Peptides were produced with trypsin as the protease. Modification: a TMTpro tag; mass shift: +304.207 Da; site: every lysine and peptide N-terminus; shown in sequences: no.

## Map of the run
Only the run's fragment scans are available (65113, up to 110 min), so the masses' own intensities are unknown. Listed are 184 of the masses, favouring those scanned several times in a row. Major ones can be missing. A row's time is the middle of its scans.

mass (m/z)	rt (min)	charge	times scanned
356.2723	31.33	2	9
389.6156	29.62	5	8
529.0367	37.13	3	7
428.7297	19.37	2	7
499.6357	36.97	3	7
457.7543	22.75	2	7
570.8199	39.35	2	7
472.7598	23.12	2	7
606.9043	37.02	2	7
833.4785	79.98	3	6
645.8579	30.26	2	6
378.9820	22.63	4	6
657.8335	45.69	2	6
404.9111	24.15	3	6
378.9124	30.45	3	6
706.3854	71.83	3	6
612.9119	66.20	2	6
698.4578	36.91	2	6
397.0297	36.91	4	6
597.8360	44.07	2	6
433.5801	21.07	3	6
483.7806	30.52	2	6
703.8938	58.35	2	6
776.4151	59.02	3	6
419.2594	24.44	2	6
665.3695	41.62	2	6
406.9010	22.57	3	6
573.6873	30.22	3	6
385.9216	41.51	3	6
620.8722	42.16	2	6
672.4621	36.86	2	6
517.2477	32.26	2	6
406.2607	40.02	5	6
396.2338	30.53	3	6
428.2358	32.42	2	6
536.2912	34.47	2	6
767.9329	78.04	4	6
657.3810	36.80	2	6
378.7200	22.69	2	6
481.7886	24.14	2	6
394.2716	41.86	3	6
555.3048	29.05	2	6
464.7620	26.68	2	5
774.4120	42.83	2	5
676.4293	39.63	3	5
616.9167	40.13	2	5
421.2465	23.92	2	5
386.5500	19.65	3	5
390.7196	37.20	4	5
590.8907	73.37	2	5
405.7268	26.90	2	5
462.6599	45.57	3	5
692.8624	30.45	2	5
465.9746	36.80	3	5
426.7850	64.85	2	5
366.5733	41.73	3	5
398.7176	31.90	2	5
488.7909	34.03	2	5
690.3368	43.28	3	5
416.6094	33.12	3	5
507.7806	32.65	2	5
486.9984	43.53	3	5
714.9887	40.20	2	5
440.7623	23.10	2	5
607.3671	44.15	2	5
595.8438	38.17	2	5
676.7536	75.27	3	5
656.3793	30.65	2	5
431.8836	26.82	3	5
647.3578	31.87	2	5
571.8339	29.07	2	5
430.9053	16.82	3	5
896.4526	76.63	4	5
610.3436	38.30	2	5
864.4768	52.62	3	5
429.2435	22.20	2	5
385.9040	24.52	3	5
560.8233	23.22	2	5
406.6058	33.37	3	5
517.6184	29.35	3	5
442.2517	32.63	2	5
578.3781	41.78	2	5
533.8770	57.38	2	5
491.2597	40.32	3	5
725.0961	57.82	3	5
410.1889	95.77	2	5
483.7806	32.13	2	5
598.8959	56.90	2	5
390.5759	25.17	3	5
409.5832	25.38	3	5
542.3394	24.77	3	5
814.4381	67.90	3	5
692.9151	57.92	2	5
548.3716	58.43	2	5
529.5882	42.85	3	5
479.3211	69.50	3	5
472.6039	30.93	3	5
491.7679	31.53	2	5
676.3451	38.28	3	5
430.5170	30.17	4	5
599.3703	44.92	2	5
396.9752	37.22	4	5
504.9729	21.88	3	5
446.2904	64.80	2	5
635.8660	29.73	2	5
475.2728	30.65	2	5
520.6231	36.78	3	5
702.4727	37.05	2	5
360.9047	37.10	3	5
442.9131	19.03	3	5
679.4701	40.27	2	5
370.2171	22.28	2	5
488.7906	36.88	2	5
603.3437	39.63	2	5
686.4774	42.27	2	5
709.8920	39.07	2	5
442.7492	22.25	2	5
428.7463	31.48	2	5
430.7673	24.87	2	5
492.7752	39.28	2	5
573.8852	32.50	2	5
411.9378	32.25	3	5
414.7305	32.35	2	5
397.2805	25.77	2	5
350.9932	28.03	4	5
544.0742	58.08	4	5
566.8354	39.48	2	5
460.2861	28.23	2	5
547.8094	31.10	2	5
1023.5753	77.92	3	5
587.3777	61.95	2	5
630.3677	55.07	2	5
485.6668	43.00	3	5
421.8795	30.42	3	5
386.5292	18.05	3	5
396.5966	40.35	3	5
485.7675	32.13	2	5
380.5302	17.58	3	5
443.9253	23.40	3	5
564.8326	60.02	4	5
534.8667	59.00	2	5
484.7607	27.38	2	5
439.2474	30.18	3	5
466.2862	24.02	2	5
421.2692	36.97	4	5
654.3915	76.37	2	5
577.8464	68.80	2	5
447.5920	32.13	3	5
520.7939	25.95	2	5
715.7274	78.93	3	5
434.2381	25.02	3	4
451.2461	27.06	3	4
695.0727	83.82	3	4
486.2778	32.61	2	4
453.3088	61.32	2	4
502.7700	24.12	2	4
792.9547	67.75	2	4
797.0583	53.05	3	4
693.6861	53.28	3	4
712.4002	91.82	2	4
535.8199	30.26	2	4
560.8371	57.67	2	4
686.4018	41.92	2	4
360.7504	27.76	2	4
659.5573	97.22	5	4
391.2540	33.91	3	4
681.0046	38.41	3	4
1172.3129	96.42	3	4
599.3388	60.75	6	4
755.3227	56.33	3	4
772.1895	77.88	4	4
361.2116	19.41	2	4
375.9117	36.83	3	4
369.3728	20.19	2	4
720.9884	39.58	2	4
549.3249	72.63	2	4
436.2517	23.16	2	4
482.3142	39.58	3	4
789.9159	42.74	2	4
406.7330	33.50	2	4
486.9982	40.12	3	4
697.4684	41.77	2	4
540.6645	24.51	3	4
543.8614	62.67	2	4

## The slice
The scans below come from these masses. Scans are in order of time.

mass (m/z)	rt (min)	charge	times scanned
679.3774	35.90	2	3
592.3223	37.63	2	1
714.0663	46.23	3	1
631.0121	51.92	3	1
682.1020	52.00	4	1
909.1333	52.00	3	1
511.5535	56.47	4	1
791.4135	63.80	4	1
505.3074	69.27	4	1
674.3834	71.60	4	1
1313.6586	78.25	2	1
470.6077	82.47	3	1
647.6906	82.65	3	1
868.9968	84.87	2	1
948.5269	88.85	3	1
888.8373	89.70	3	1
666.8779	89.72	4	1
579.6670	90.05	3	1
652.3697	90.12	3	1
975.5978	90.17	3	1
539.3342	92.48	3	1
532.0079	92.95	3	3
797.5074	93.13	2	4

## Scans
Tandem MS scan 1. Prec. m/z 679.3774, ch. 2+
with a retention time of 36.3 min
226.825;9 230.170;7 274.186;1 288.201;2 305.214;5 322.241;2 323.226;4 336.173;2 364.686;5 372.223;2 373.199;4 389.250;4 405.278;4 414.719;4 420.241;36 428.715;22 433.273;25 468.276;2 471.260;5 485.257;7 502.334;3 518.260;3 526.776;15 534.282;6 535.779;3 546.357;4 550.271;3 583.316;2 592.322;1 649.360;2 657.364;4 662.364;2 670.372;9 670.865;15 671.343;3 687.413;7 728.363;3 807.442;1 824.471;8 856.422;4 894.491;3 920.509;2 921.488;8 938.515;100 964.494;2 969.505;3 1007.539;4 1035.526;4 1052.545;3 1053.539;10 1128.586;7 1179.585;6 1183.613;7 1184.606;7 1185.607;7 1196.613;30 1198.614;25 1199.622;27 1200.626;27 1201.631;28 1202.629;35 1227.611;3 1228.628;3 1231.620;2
Assigned peaks:
288.201  y_2
389.250  y_3
502.334  y_4
687.413  y_6
824.471  y_7
938.515  y_8
420.241  b_1
534.282  b_2
671.343  b_3
728.363  b_4
364.686  b_4++
856.422  b_5
428.715  b_5++
969.505  b_6
485.257  b_6++
535.779  b_7++
592.322  b_8++
372.223  y_3-NH3
807.442  y_7-NH3
920.509  y_8-H2O
921.488  y_8-NH3
1052.545  b_7-H2O
526.776  b_7-H2O++
583.316  b_8-H2O++
670.372  precursor-H2O++
670.865  precursor-NH3++
305.214  cleaved tag
Ranked matches: {"N[+0.9840]NHGQITIR": "almost certain"}

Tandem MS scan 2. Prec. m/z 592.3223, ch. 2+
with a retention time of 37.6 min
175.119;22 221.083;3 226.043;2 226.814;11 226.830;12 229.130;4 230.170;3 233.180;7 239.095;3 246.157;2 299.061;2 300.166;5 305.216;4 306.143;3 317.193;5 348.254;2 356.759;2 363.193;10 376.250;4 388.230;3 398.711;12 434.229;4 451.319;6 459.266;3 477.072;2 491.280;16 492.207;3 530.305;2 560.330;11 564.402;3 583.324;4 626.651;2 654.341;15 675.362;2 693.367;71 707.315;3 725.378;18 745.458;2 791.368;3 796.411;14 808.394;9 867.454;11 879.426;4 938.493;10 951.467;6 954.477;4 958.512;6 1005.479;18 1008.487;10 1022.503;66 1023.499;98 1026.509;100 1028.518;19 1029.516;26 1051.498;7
Assigned peaks:
175.119  y_1
246.157  y_2
317.193  y_3
388.230  y_4
459.266  y_5
530.305  y_6
693.367  y_7
808.394  y_8
376.250  b_1
491.280  b_2
654.341  b_3
725.378  b_4
796.411  b_5
867.454  b_6
938.493  b_7
229.130  y_2-NH3
300.166  y_3-NH3
791.368  y_8-NH3
348.254  a_1
583.324  precursor-H2O++
306.143  int. YAA
305.216  cleaved tag
Ranked matches: {"ADYAAAAAR": "almost certain"}

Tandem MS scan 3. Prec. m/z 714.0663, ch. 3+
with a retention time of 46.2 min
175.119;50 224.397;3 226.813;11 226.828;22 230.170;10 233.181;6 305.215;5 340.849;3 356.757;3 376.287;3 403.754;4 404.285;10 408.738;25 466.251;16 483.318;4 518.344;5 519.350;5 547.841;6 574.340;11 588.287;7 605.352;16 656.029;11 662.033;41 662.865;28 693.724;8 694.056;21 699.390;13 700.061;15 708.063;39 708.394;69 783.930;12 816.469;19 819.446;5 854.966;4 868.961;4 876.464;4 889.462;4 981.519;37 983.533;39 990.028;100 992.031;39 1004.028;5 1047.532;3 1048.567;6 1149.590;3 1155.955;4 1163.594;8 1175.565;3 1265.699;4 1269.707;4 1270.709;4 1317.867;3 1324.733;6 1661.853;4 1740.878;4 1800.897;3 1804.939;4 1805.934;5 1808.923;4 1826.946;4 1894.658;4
Assigned peaks:
175.119  y_1
574.340  y_5
816.469  y_7
408.738  y_7++
466.251  y_8++
1175.565  y_10
588.287  y_10++
868.961  y_12++
404.285  b_1
483.318  b_3++
547.841  b_4++
605.352  b_5++
1324.733  b_6
662.865  b_6++
783.930  b_8++
819.446  b_9++
854.966  b_10++
983.533  b_12++
376.287  a_1
708.063  precursor-H2O+++
708.394  precursor-NH3+++
305.215  cleaved tag
Ranked matches: {"VKEEDDIEAATRR": "almost certain"}

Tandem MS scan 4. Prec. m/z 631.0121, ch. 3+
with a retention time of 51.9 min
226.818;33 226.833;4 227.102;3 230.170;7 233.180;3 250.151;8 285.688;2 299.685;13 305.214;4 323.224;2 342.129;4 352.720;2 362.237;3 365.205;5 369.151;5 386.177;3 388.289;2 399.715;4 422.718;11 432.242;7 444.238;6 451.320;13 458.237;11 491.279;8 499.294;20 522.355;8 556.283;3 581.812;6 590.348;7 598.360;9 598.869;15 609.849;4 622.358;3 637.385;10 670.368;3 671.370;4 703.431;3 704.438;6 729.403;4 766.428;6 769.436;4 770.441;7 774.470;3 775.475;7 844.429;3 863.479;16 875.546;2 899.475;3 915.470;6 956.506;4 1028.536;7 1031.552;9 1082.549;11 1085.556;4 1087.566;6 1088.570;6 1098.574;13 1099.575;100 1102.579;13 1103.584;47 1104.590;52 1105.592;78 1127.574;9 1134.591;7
Assigned peaks:
451.320  y_1
522.355  y_2
637.385  y_3
766.428  y_4
863.479  y_5
432.242  y_5++
581.812  y_8++
362.237  b_1
499.294  b_2
250.151  b_2++
598.360  b_3
299.685  b_3++
729.403  b_4
365.205  b_4++
844.429  b_5
422.718  b_5++
915.470  b_6
458.237  b_6++
342.129  int. PED
305.214  cleaved tag
Ranked matches: {"GHVMN[+0.9840]ALPEDAK": "almost certain"}

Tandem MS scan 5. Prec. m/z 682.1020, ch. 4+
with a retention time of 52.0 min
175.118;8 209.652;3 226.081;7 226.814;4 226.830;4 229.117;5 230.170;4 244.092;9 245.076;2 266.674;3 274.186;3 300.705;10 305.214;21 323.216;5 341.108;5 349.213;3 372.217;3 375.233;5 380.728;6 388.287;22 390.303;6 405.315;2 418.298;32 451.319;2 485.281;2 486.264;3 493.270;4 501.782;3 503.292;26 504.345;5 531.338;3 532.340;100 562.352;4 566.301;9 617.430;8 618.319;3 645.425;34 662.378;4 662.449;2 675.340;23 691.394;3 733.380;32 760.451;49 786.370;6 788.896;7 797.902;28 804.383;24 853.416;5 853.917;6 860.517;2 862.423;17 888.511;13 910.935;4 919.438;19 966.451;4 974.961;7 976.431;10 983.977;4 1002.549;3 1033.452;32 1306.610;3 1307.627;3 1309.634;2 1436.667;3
Assigned peaks:
175.118  y_1
274.186  y_2
375.233  y_3
503.292  y_4
618.319  y_5
675.340  y_6
804.383  y_7
976.431  y_9
1033.452  y_10
733.380  y_11++
797.902  y_12++
862.423  y_13++
919.438  y_14++
418.298  b_1
532.340  b_2
645.425  b_3
760.451  b_4
888.511  b_5
1002.549  b_6
485.281  y_4-H2O
486.264  y_4-NH3
786.370  y_7-H2O
788.896  y_12-H2O++
853.416  y_13-H2O++
853.917  y_13-NH3++
910.935  y_14-NH3++
974.961  y_15-NH3++
390.303  a_1
504.345  a_2
617.430  a_3
860.517  a_5
229.117  int. LD
244.092  int. DQ
245.076  int. DE
562.352  int. EK
662.378  int. KGGD
691.394  int. EEK
305.214  cleaved tag
Ranked matches: {"LNLDQNEEKGGDEGDQTVR": "almost certain"}

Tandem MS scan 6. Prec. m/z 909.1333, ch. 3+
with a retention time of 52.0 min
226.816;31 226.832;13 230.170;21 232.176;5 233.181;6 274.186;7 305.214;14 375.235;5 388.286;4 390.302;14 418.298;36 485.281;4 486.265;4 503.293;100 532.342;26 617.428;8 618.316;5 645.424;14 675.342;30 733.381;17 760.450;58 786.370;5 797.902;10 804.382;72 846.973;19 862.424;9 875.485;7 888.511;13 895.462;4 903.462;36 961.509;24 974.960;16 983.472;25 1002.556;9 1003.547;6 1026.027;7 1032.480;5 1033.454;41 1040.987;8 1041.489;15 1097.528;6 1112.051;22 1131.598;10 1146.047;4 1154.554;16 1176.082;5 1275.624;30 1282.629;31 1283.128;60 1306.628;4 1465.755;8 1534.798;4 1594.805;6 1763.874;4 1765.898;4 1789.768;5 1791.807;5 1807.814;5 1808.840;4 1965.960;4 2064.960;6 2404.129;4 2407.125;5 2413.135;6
The same neutral mass as scan 5, in a different charge state and at about the same time. Recurring here: that scan's y_4, y_5, y_6, y_7, y_10, y_11++, y_12++ and y_13++.
Assigned peaks:
274.186  y_2
375.235  y_3
503.293  y_4
618.316  y_5
675.342  y_6
804.382  y_7
1033.454  y_10
1465.755  y_11
733.381  y_11++
1594.805  y_12
797.902  y_12++
862.424  y_13++
983.472  y_15++
1040.987  y_16++
1097.528  y_17++
1154.554  y_18++
418.298  b_1
532.342  b_2
645.424  b_3
760.450  b_4
888.511  b_5
1002.556  b_6
1131.598  b_7
846.973  b_9++
875.485  b_10++
961.509  b_12++
1026.027  b_13++
1112.051  b_15++
1176.082  b_16++
485.281  y_4-H2O
486.265  y_4-NH3
786.370  y_7-H2O
974.960  y_15-NH3++
1032.480  y_16-NH3++
1146.047  y_18-NH3++
390.302  a_1
617.428  a_3
903.462  precursor-NH3+++
305.214  cleaved tag
1041.489  y_16++ isotope
Ranked matches: {"LNLDQNEEKGGDEGDQTVR": "almost certain"}

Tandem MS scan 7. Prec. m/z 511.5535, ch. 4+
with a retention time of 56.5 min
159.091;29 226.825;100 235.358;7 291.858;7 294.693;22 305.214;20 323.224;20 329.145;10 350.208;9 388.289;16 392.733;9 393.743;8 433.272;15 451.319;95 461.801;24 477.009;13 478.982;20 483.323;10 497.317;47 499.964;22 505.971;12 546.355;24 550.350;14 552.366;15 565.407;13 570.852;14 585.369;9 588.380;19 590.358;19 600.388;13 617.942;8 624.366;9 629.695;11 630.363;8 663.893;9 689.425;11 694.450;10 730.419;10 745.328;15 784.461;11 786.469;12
Assigned peaks:
451.319  y_1
588.380  y_2
294.693  y_2++
461.801  b_3++
497.317  b_4++
590.358  b_5++
663.893  b_6++
350.208  y_3-H2O++
159.091  Imm-W
305.214  cleaved tag
Ranked matches: {"KANAWFEHK": "almost certain"}

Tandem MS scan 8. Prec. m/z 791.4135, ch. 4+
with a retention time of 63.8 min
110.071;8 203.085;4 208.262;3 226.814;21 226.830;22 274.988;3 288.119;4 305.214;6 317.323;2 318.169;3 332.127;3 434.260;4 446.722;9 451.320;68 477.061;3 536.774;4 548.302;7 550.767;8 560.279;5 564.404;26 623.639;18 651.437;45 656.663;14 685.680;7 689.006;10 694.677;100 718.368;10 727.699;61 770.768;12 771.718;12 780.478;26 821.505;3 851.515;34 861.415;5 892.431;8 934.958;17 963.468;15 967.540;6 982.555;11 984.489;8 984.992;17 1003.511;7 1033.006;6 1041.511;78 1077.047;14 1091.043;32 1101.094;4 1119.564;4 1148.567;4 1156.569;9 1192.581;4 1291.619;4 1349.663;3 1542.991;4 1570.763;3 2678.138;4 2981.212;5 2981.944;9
Assigned peaks:
451.320  y_1
564.404  y_2
651.437  y_3
780.478  y_4
851.515  y_5
982.555  y_6
967.540  y_15++
434.260  b_1
548.302  b_2
892.431  b_5
963.468  b_6
550.767  b_7++
934.958  b_14++
623.639  b_14+++
984.489  b_15++
656.663  b_15+++
1041.511  b_16++
694.677  b_16+++
1091.043  b_17++
727.699  b_17+++
1156.569  b_18++
1033.006  b_16-NH3++
1291.619  b_21-NH3++
203.085  int. MA
288.119  int. AES
332.127  int. MAE
110.071  Imm-H
305.214  cleaved tag
984.992  b_15++ isotope
Ranked matches: {"ENSQEAHEAIRPSDVNVMAESLK": "almost certain"}

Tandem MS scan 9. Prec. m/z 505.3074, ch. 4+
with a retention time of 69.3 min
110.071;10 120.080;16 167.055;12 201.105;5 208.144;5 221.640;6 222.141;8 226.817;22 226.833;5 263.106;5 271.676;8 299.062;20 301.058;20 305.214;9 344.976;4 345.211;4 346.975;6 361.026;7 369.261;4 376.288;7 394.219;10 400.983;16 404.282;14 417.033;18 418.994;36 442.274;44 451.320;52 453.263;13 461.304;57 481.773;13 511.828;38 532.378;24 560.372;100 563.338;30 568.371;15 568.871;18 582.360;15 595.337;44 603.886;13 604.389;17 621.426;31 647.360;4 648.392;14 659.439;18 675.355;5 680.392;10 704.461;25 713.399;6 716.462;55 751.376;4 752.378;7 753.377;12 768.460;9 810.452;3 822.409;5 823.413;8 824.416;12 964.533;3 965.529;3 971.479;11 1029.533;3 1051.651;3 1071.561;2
Assigned peaks:
451.320  y_1
621.426  y_3
768.460  y_4
453.263  y_5++
481.773  y_6++
595.337  y_9++
680.392  y_11++
404.282  b_1
461.304  b_2
560.372  b_3
659.439  b_4
716.462  b_5
704.461  y_4-CH4SO
563.338  y_9-CH4SO++
648.392  y_11-CH4SO++
376.288  a_1
532.378  a_3
110.071  Imm-H
305.214  cleaved tag
Ranked matches: {"VGVVGIGGLGHM[+15.9949]GIK": "almost certain"}

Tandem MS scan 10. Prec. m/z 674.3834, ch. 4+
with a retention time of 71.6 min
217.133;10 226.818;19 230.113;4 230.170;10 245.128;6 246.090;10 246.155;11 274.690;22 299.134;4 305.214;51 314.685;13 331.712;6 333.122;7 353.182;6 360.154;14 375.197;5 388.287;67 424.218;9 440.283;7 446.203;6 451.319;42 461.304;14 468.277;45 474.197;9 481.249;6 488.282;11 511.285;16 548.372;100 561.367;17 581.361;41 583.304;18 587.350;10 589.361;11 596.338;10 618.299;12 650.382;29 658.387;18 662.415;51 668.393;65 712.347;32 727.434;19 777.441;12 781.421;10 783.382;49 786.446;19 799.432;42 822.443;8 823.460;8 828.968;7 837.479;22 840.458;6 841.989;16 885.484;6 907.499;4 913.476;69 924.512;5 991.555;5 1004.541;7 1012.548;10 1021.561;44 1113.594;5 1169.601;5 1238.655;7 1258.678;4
Assigned peaks:
451.319  y_1
548.372  y_2
274.690  y_2++
662.415  y_3
331.712  y_3++
777.441  y_4
924.512  y_5
1021.561  y_6
511.285  y_6++
727.434  y_7++
841.989  y_9++
468.277  b_1
581.361  b_2
668.393  b_3
799.432  b_4
913.476  b_5
1012.548  b_6
1113.594  b_7
837.479  b_9++
1004.541  y_6-NH3
650.382  b_3-H2O
781.421  b_4-H2O
828.968  b_9-NH3++
440.283  a_1
885.484  a_5
217.133  int. PF-CO
230.113  int. TQ
245.128  int. PF
246.090  int. MN
333.122  int. SMN
360.154  int. PFD
446.203  int. ISMN
474.197  int. PFDN
561.367  int. QK
305.214  cleaved tag
Ranked matches: {"YISMNVTQKPFDNPK": "almost certain"}

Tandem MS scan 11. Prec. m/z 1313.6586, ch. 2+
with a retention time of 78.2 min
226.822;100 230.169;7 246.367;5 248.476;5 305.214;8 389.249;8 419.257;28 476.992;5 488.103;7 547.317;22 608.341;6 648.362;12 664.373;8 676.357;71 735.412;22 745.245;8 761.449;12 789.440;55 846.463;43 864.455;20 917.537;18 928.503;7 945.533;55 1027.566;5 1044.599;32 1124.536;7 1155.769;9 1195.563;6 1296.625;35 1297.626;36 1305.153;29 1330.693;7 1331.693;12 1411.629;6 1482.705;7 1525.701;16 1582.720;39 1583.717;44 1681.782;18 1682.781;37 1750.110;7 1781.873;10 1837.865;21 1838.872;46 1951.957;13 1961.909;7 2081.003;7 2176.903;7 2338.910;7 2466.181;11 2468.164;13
Assigned peaks:
389.249  y_3
664.373  y_5
735.412  y_6
864.455  y_7
1124.536  y_9
1195.563  y_10
1296.625  y_11
1411.629  y_12
1525.701  y_14
1582.720  y_15
1681.782  y_16
1837.865  y_18
419.257  b_1
547.317  b_2
676.357  b_3
789.440  b_4
846.463  b_5
945.533  b_6
1044.599  b_7
1330.693  b_11
928.503  b_6-NH3
1027.566  b_7-NH3
648.362  a_3
761.449  a_4
917.537  a_6
1305.153  precursor-NH3++
305.214  cleaved tag
1297.626  y_11 isotope
1583.717  y_15 isotope
1838.872  y_18 isotope
Ranked matches: {"NQEIGVVGGGDTAMEEAQFLTR": "almost certain"}

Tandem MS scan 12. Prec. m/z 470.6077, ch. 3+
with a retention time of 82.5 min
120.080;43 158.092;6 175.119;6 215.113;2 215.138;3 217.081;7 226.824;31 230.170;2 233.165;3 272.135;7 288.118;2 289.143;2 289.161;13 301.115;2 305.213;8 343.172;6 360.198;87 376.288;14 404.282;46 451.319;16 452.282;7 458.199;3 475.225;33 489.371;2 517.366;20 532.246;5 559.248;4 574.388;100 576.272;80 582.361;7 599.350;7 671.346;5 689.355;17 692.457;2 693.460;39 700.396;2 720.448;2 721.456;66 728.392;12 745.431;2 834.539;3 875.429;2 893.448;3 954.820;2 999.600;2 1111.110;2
Assigned peaks:
175.119  y_1
289.161  y_3
360.198  y_4
475.225  y_5
576.272  y_6
689.355  y_7
893.448  y_9
404.282  b_1
517.366  b_2
574.388  b_3
721.456  b_4
834.539  b_5
158.092  y_1-NH3
215.113  y_2-NH3
272.135  y_3-NH3
343.172  y_4-NH3
458.199  y_5-NH3
559.248  y_6-NH3
671.346  y_7-H2O
875.429  y_9-H2O
376.288  a_1
489.371  a_2
693.460  a_4
215.138  int. IT
217.081  int. TD
288.118  int. TDA
301.115  int. DAGG
120.080  Imm-F
305.213  cleaved tag
Ranked matches: {"VLGFITDAGGR": "almost certain"}

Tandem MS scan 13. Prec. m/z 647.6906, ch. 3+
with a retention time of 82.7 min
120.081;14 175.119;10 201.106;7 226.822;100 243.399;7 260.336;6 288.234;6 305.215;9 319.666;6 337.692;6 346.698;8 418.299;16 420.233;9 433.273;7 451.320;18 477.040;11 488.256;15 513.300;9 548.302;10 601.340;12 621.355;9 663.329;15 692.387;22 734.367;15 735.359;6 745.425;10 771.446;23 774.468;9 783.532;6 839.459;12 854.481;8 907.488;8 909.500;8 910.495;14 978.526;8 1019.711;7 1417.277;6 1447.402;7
Assigned peaks:
175.119  y_1
488.256  y_5
601.340  y_6
771.446  y_8
621.355  b_3
692.387  b_4
839.459  b_5
910.495  b_6
854.481  y_9-CH4SO
120.081  Imm-F
305.215  cleaved tag
Ranked matches: {"SQTAFALM[+15.9949]GLLAANGR": "almost certain"}

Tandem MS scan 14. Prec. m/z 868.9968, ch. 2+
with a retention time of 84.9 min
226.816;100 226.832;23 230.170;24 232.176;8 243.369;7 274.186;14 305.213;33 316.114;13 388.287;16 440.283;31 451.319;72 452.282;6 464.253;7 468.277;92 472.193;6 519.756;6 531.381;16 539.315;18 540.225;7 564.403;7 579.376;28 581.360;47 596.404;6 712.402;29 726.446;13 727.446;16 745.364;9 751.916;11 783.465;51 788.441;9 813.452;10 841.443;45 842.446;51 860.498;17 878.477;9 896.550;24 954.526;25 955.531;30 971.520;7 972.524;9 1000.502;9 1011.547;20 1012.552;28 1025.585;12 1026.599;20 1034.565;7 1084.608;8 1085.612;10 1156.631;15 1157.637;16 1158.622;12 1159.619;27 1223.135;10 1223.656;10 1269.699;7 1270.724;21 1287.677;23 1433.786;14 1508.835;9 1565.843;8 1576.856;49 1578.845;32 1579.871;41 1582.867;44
Assigned peaks:
451.319  y_1
579.376  y_2
726.446  y_3
783.465  y_4
896.550  y_5
1025.585  y_6
1156.631  y_7
468.277  b_1
581.360  b_2
712.402  b_3
841.443  b_4
954.526  b_5
1011.547  b_6
1158.622  b_7
440.283  a_1
813.452  a_4
305.213  cleaved tag
955.531  b_5 isotope
1157.637  y_7 isotope
Ranked matches: {"YLMELGFQK": "almost certain"}

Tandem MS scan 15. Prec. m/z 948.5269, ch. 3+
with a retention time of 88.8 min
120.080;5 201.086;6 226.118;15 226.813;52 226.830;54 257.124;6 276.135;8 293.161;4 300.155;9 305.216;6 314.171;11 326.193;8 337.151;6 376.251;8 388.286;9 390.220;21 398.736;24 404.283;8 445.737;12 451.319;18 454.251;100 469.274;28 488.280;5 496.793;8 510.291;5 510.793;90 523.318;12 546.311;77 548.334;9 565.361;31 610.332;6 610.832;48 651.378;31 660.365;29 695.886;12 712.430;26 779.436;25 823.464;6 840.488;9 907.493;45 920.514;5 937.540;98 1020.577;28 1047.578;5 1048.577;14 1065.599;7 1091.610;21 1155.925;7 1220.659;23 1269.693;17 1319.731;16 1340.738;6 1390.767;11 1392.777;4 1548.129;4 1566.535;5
Assigned peaks:
451.319  y_1
565.361  y_2
712.430  y_3
840.488  y_4
937.540  y_5
469.274  y_5++
1065.599  y_6
1269.693  y_8
376.251  b_1
523.318  b_2
651.378  b_3
779.436  b_4
907.493  b_5
1020.577  b_6
1091.610  b_7
1220.659  b_8
1319.731  b_9
1390.767  b_10
548.334  y_2-NH3
823.464  y_4-NH3
920.514  y_5-NH3
1048.577  y_6-NH3
201.086  int. AE
226.118  int. QP
257.124  int. QQ
276.135  int. FQ
300.155  int. AEV
314.171  int. LAE
120.080  Imm-F
305.216  cleaved tag
Ranked matches: {"AFQQQLAEVAIAGFQPQFNK": "almost certain"}

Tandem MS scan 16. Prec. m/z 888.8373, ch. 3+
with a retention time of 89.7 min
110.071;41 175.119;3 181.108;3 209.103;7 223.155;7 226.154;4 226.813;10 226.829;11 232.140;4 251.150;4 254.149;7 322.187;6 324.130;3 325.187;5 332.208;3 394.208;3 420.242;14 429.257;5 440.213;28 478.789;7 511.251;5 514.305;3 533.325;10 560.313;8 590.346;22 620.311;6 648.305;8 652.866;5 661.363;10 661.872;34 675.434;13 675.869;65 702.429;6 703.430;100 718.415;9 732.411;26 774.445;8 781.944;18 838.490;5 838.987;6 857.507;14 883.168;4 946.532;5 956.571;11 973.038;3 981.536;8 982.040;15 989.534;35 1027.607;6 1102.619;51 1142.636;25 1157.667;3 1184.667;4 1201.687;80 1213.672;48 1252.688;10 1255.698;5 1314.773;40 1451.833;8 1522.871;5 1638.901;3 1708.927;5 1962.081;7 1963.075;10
Assigned peaks:
175.119  y_1
232.140  y_2
560.313  y_5
661.363  y_6
774.445  y_7
989.534  y_9
1102.619  y_10
1201.687  y_11
1314.773  y_12
1451.833  y_13
1522.871  y_14
1708.927  y_16
1962.081  y_19
981.536  y_19++
420.242  b_1
533.325  b_2
590.346  b_3
703.430  b_4
857.507  b_6
956.571  b_7
1027.607  b_8
1142.636  b_9
1213.672  b_10
675.869  b_11++
732.411  b_12++
781.944  b_13++
838.490  b_14++
1184.667  y_11-NH3
675.434  a_4
883.168  precursor-NH3+++
181.108  int. AH-CO
209.103  int. AH
223.155  int. HI-CO
251.150  int. HI
254.149  int. PGV
322.187  int. AHI
324.130  int. DAH
325.187  int. GLPG
440.213  int. PGVAD
511.251  int. PGVADA
110.071  Imm-H
838.987  b_14++ isotope
982.040  y_19++ isotope
1963.075  y_19 isotope
Ranked matches: {"DIGLPGVADAHIVLTNLTSQIGR": "almost certain"}

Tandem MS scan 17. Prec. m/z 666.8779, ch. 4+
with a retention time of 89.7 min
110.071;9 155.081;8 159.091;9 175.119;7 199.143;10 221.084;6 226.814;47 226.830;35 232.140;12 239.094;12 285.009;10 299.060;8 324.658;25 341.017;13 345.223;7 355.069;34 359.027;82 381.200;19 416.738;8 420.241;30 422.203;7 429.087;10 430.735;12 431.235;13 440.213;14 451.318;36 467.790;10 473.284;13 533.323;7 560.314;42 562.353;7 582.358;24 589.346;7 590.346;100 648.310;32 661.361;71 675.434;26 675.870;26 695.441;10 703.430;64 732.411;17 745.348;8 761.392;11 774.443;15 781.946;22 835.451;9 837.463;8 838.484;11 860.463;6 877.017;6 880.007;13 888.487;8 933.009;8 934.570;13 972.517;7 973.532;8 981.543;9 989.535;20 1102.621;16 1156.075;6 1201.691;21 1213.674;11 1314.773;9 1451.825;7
Same neutral mass as scan 16, at another charge and at about the same time. Recurring here: that scan's y_6, y_7, y_9, y_10, y_11, y_12, y_13 and y_19++.
Assigned peaks:
175.119  y_1
232.140  y_2
345.223  y_3
473.284  y_4
560.314  y_5
661.361  y_6
774.443  y_7
888.487  y_8
989.535  y_9
1102.621  y_10
1201.691  y_11
1314.773  y_12
1451.825  y_13
933.009  y_18++
981.543  y_19++
420.241  b_1
533.323  b_2
590.346  b_3
703.430  b_4
1213.674  b_10
675.870  b_11++
732.411  b_12++
781.946  b_13++
838.484  b_14++
972.517  y_9-NH3
880.007  b_15-H2O++
562.353  a_3
675.434  a_4
155.081  int. PG
440.213  int. PGVAD
110.071  Imm-H
Ranked matches: {"DIGLPGVADAHIVLTNLTSQIGR": "almost certain"}

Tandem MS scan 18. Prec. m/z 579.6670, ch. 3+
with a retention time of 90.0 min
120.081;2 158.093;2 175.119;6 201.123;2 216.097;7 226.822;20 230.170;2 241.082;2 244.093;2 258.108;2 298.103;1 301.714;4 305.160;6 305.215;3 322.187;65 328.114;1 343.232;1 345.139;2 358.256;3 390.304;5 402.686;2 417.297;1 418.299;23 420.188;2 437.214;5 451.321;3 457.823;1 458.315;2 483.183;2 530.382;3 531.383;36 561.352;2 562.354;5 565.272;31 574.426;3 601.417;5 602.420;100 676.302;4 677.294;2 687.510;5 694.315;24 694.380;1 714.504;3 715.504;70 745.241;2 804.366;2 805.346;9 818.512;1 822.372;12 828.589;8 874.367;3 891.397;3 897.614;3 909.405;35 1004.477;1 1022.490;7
Assigned peaks:
175.119  y_1
322.187  y_2
437.214  y_3
565.272  y_5
694.315  y_6
822.372  y_7
909.405  y_8
1022.490  y_9
418.299  b_1
531.383  b_2
602.420  b_3
715.504  b_4
828.589  b_5
158.093  y_1-NH3
305.160  y_2-NH3
420.188  y_3-NH3
676.302  y_6-H2O
677.294  y_6-NH3
804.366  y_7-H2O
805.346  y_7-NH3
402.686  y_7-H2O++
891.397  y_8-H2O
1004.477  y_9-H2O
897.614  b_6-H2O
390.304  a_1
574.426  a_3
687.510  a_4
201.123  int. LS
216.097  int. SQ
244.093  int. GAD
258.108  int. QE
345.139  int. SQE
120.081  Imm-F
305.215  cleaved tag
Ranked matches: {"LIALLSQEGADFR": "almost certain"}

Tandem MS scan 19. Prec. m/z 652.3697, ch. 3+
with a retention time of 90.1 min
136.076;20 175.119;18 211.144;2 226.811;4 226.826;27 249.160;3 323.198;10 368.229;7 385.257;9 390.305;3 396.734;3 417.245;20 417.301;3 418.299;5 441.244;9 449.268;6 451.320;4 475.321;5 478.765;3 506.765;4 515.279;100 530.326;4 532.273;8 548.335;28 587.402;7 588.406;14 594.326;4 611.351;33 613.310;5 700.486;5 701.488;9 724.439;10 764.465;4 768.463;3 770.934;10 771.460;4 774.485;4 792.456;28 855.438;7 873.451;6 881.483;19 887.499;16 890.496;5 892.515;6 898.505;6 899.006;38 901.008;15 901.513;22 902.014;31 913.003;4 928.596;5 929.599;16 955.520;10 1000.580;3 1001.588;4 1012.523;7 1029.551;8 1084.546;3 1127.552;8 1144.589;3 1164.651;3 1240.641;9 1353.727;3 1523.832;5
Assigned peaks:
175.119  y_1
385.257  y_3
611.351  y_5
724.439  y_6
887.499  y_7
1000.580  y_8
449.268  b_2
548.335  b_3
792.456  b_5
955.520  b_6
368.229  y_3-NH3
594.326  y_5-NH3
530.326  b_3-H2O
764.465  a_5
136.076  Imm-Y
Ranked matches: {"GSVPFYLYLPEPIR": "almost certain"}

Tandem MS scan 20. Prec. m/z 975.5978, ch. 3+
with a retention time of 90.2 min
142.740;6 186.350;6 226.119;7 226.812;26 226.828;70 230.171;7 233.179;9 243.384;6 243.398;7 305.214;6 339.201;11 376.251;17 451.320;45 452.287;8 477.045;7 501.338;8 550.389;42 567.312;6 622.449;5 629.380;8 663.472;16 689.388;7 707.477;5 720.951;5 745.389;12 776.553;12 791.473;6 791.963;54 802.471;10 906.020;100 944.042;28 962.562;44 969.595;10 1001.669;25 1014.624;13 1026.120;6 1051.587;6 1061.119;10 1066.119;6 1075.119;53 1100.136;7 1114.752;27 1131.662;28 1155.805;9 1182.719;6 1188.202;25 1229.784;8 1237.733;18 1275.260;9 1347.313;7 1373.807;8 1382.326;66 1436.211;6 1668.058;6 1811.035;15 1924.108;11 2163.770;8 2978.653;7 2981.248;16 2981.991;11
Assigned peaks:
451.320  y_1
550.389  y_2
663.472  y_3
776.553  y_4
1001.669  y_6
501.338  y_6++
1114.752  y_7
1229.784  y_8
1182.719  y_19++
1275.260  y_22++
376.251  b_1
689.388  b_6
802.471  b_7
1014.624  b_9
629.380  b_11++
791.963  b_14++
1811.035  b_16
906.020  b_16++
1924.108  b_17
962.562  b_17++
1075.119  b_19++
1131.662  b_20++
1188.202  b_21++
1237.733  b_22++
1066.119  b_19-H2O++
969.595  precursor-H2O+++
226.119  int. PQ
339.201  int. LPQ
452.287  int. LPQL
305.214  cleaved tag
Ranked matches: {"AGGAGALLVSRPLDIDLPQLIVK": "almost certain"}

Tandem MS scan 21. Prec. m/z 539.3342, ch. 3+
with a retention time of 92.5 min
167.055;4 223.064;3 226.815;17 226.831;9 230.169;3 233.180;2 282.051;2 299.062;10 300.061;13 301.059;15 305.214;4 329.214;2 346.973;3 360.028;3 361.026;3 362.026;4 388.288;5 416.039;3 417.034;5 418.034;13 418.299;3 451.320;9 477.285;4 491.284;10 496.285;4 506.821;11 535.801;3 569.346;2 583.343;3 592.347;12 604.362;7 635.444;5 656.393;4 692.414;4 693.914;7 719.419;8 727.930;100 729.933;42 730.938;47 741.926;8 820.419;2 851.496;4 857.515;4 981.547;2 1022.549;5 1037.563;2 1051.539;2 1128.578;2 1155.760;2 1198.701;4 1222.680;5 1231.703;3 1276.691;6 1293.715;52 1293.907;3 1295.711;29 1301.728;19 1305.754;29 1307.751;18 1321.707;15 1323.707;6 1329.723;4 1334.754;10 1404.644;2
Assigned peaks: no ion series assigned
Ranked matches: unidentified

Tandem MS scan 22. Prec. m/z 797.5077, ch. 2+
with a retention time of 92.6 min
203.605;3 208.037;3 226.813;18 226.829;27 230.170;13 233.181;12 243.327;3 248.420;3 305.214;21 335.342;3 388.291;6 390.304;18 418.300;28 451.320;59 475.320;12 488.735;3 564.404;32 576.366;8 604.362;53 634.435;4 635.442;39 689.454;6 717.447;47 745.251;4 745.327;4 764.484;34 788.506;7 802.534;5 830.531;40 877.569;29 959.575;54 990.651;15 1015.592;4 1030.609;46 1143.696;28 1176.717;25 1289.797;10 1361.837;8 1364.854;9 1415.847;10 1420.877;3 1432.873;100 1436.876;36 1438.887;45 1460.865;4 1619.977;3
Assigned peaks:
451.320  y_1
564.404  y_2
635.442  y_3
764.484  y_4
877.569  y_5
990.651  y_6
1176.717  y_8
418.300  b_1
475.320  b_2
604.362  b_3
717.447  b_4
830.531  b_5
959.575  b_6
1030.609  b_7
1143.696  b_8
390.304  a_1
576.366  a_3
689.454  a_4
802.534  a_5
788.506  precursor-H2O++
305.214  cleaved tag
Ranked matches: {"LGELLEALK": "almost certain"}

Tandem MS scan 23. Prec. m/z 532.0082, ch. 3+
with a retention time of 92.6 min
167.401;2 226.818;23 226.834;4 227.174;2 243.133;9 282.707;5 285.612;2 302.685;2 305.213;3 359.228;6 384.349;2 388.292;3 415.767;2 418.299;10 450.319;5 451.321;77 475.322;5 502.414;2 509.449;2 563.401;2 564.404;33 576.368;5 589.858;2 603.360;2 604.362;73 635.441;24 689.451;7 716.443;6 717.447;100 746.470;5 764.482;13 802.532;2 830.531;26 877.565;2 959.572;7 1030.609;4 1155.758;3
The same neutral mass as scan 22, in a different charge state and at about the same time. The peaks in common include that scan's b_5, b_6, b_7, y_1, y_2, y_3, y_4 and y_5.
Assigned peaks:
451.321  y_1
564.404  y_2
282.707  y_2++
635.441  y_3
764.482  y_4
877.565  y_5
418.299  b_1
475.322  b_2
604.362  b_3
717.447  b_4
830.531  b_5
959.572  b_6
1030.609  b_7
746.470  y_4-H2O
576.368  a_3
689.451  a_4
802.532  a_5
227.174  int. LL
243.133  int. EL
305.213  cleaved tag
Ranked matches: {"LGELLEALK": "almost certain"}

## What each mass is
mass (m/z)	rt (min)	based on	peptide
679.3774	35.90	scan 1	N[+0.9840]NHGQITIR
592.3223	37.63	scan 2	ADYAAAAAR
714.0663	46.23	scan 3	VKEEDDIEAATRR
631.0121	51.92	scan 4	GHVMN[+0.9840]ALPEDAK
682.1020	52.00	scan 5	LNLDQNEEKGGDEGDQTVR
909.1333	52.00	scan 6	LNLDQNEEKGGDEGDQTVR
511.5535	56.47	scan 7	KANAWFEHK
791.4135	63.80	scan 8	ENSQEAHEAIRPSDVNVMAESLK
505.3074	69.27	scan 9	VGVVGIGGLGHM[+15.9949]GIK
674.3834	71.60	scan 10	YISMNVTQKPFDNPK
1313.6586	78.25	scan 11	NQEIGVVGGGDTAMEEAQFLTR
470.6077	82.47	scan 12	VLGFITDAGGR
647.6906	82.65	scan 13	SQTAFALM[+15.9949]GLLAANGR
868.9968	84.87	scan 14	YLMELGFQK
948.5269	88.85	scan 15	AFQQQLAEVAIAGFQPQFNK
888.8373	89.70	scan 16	DIGLPGVADAHIVLTNLTSQIGR
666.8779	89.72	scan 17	DIGLPGVADAHIVLTNLTSQIGR
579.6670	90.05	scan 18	LIALLSQEGADFR
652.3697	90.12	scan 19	GSVPFYLYLPEPIR
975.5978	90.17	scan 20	AGGAGALLVSRPLDIDLPQLIVK
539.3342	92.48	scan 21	unknown
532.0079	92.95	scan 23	LGELLEALK
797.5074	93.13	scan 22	LGELLEALK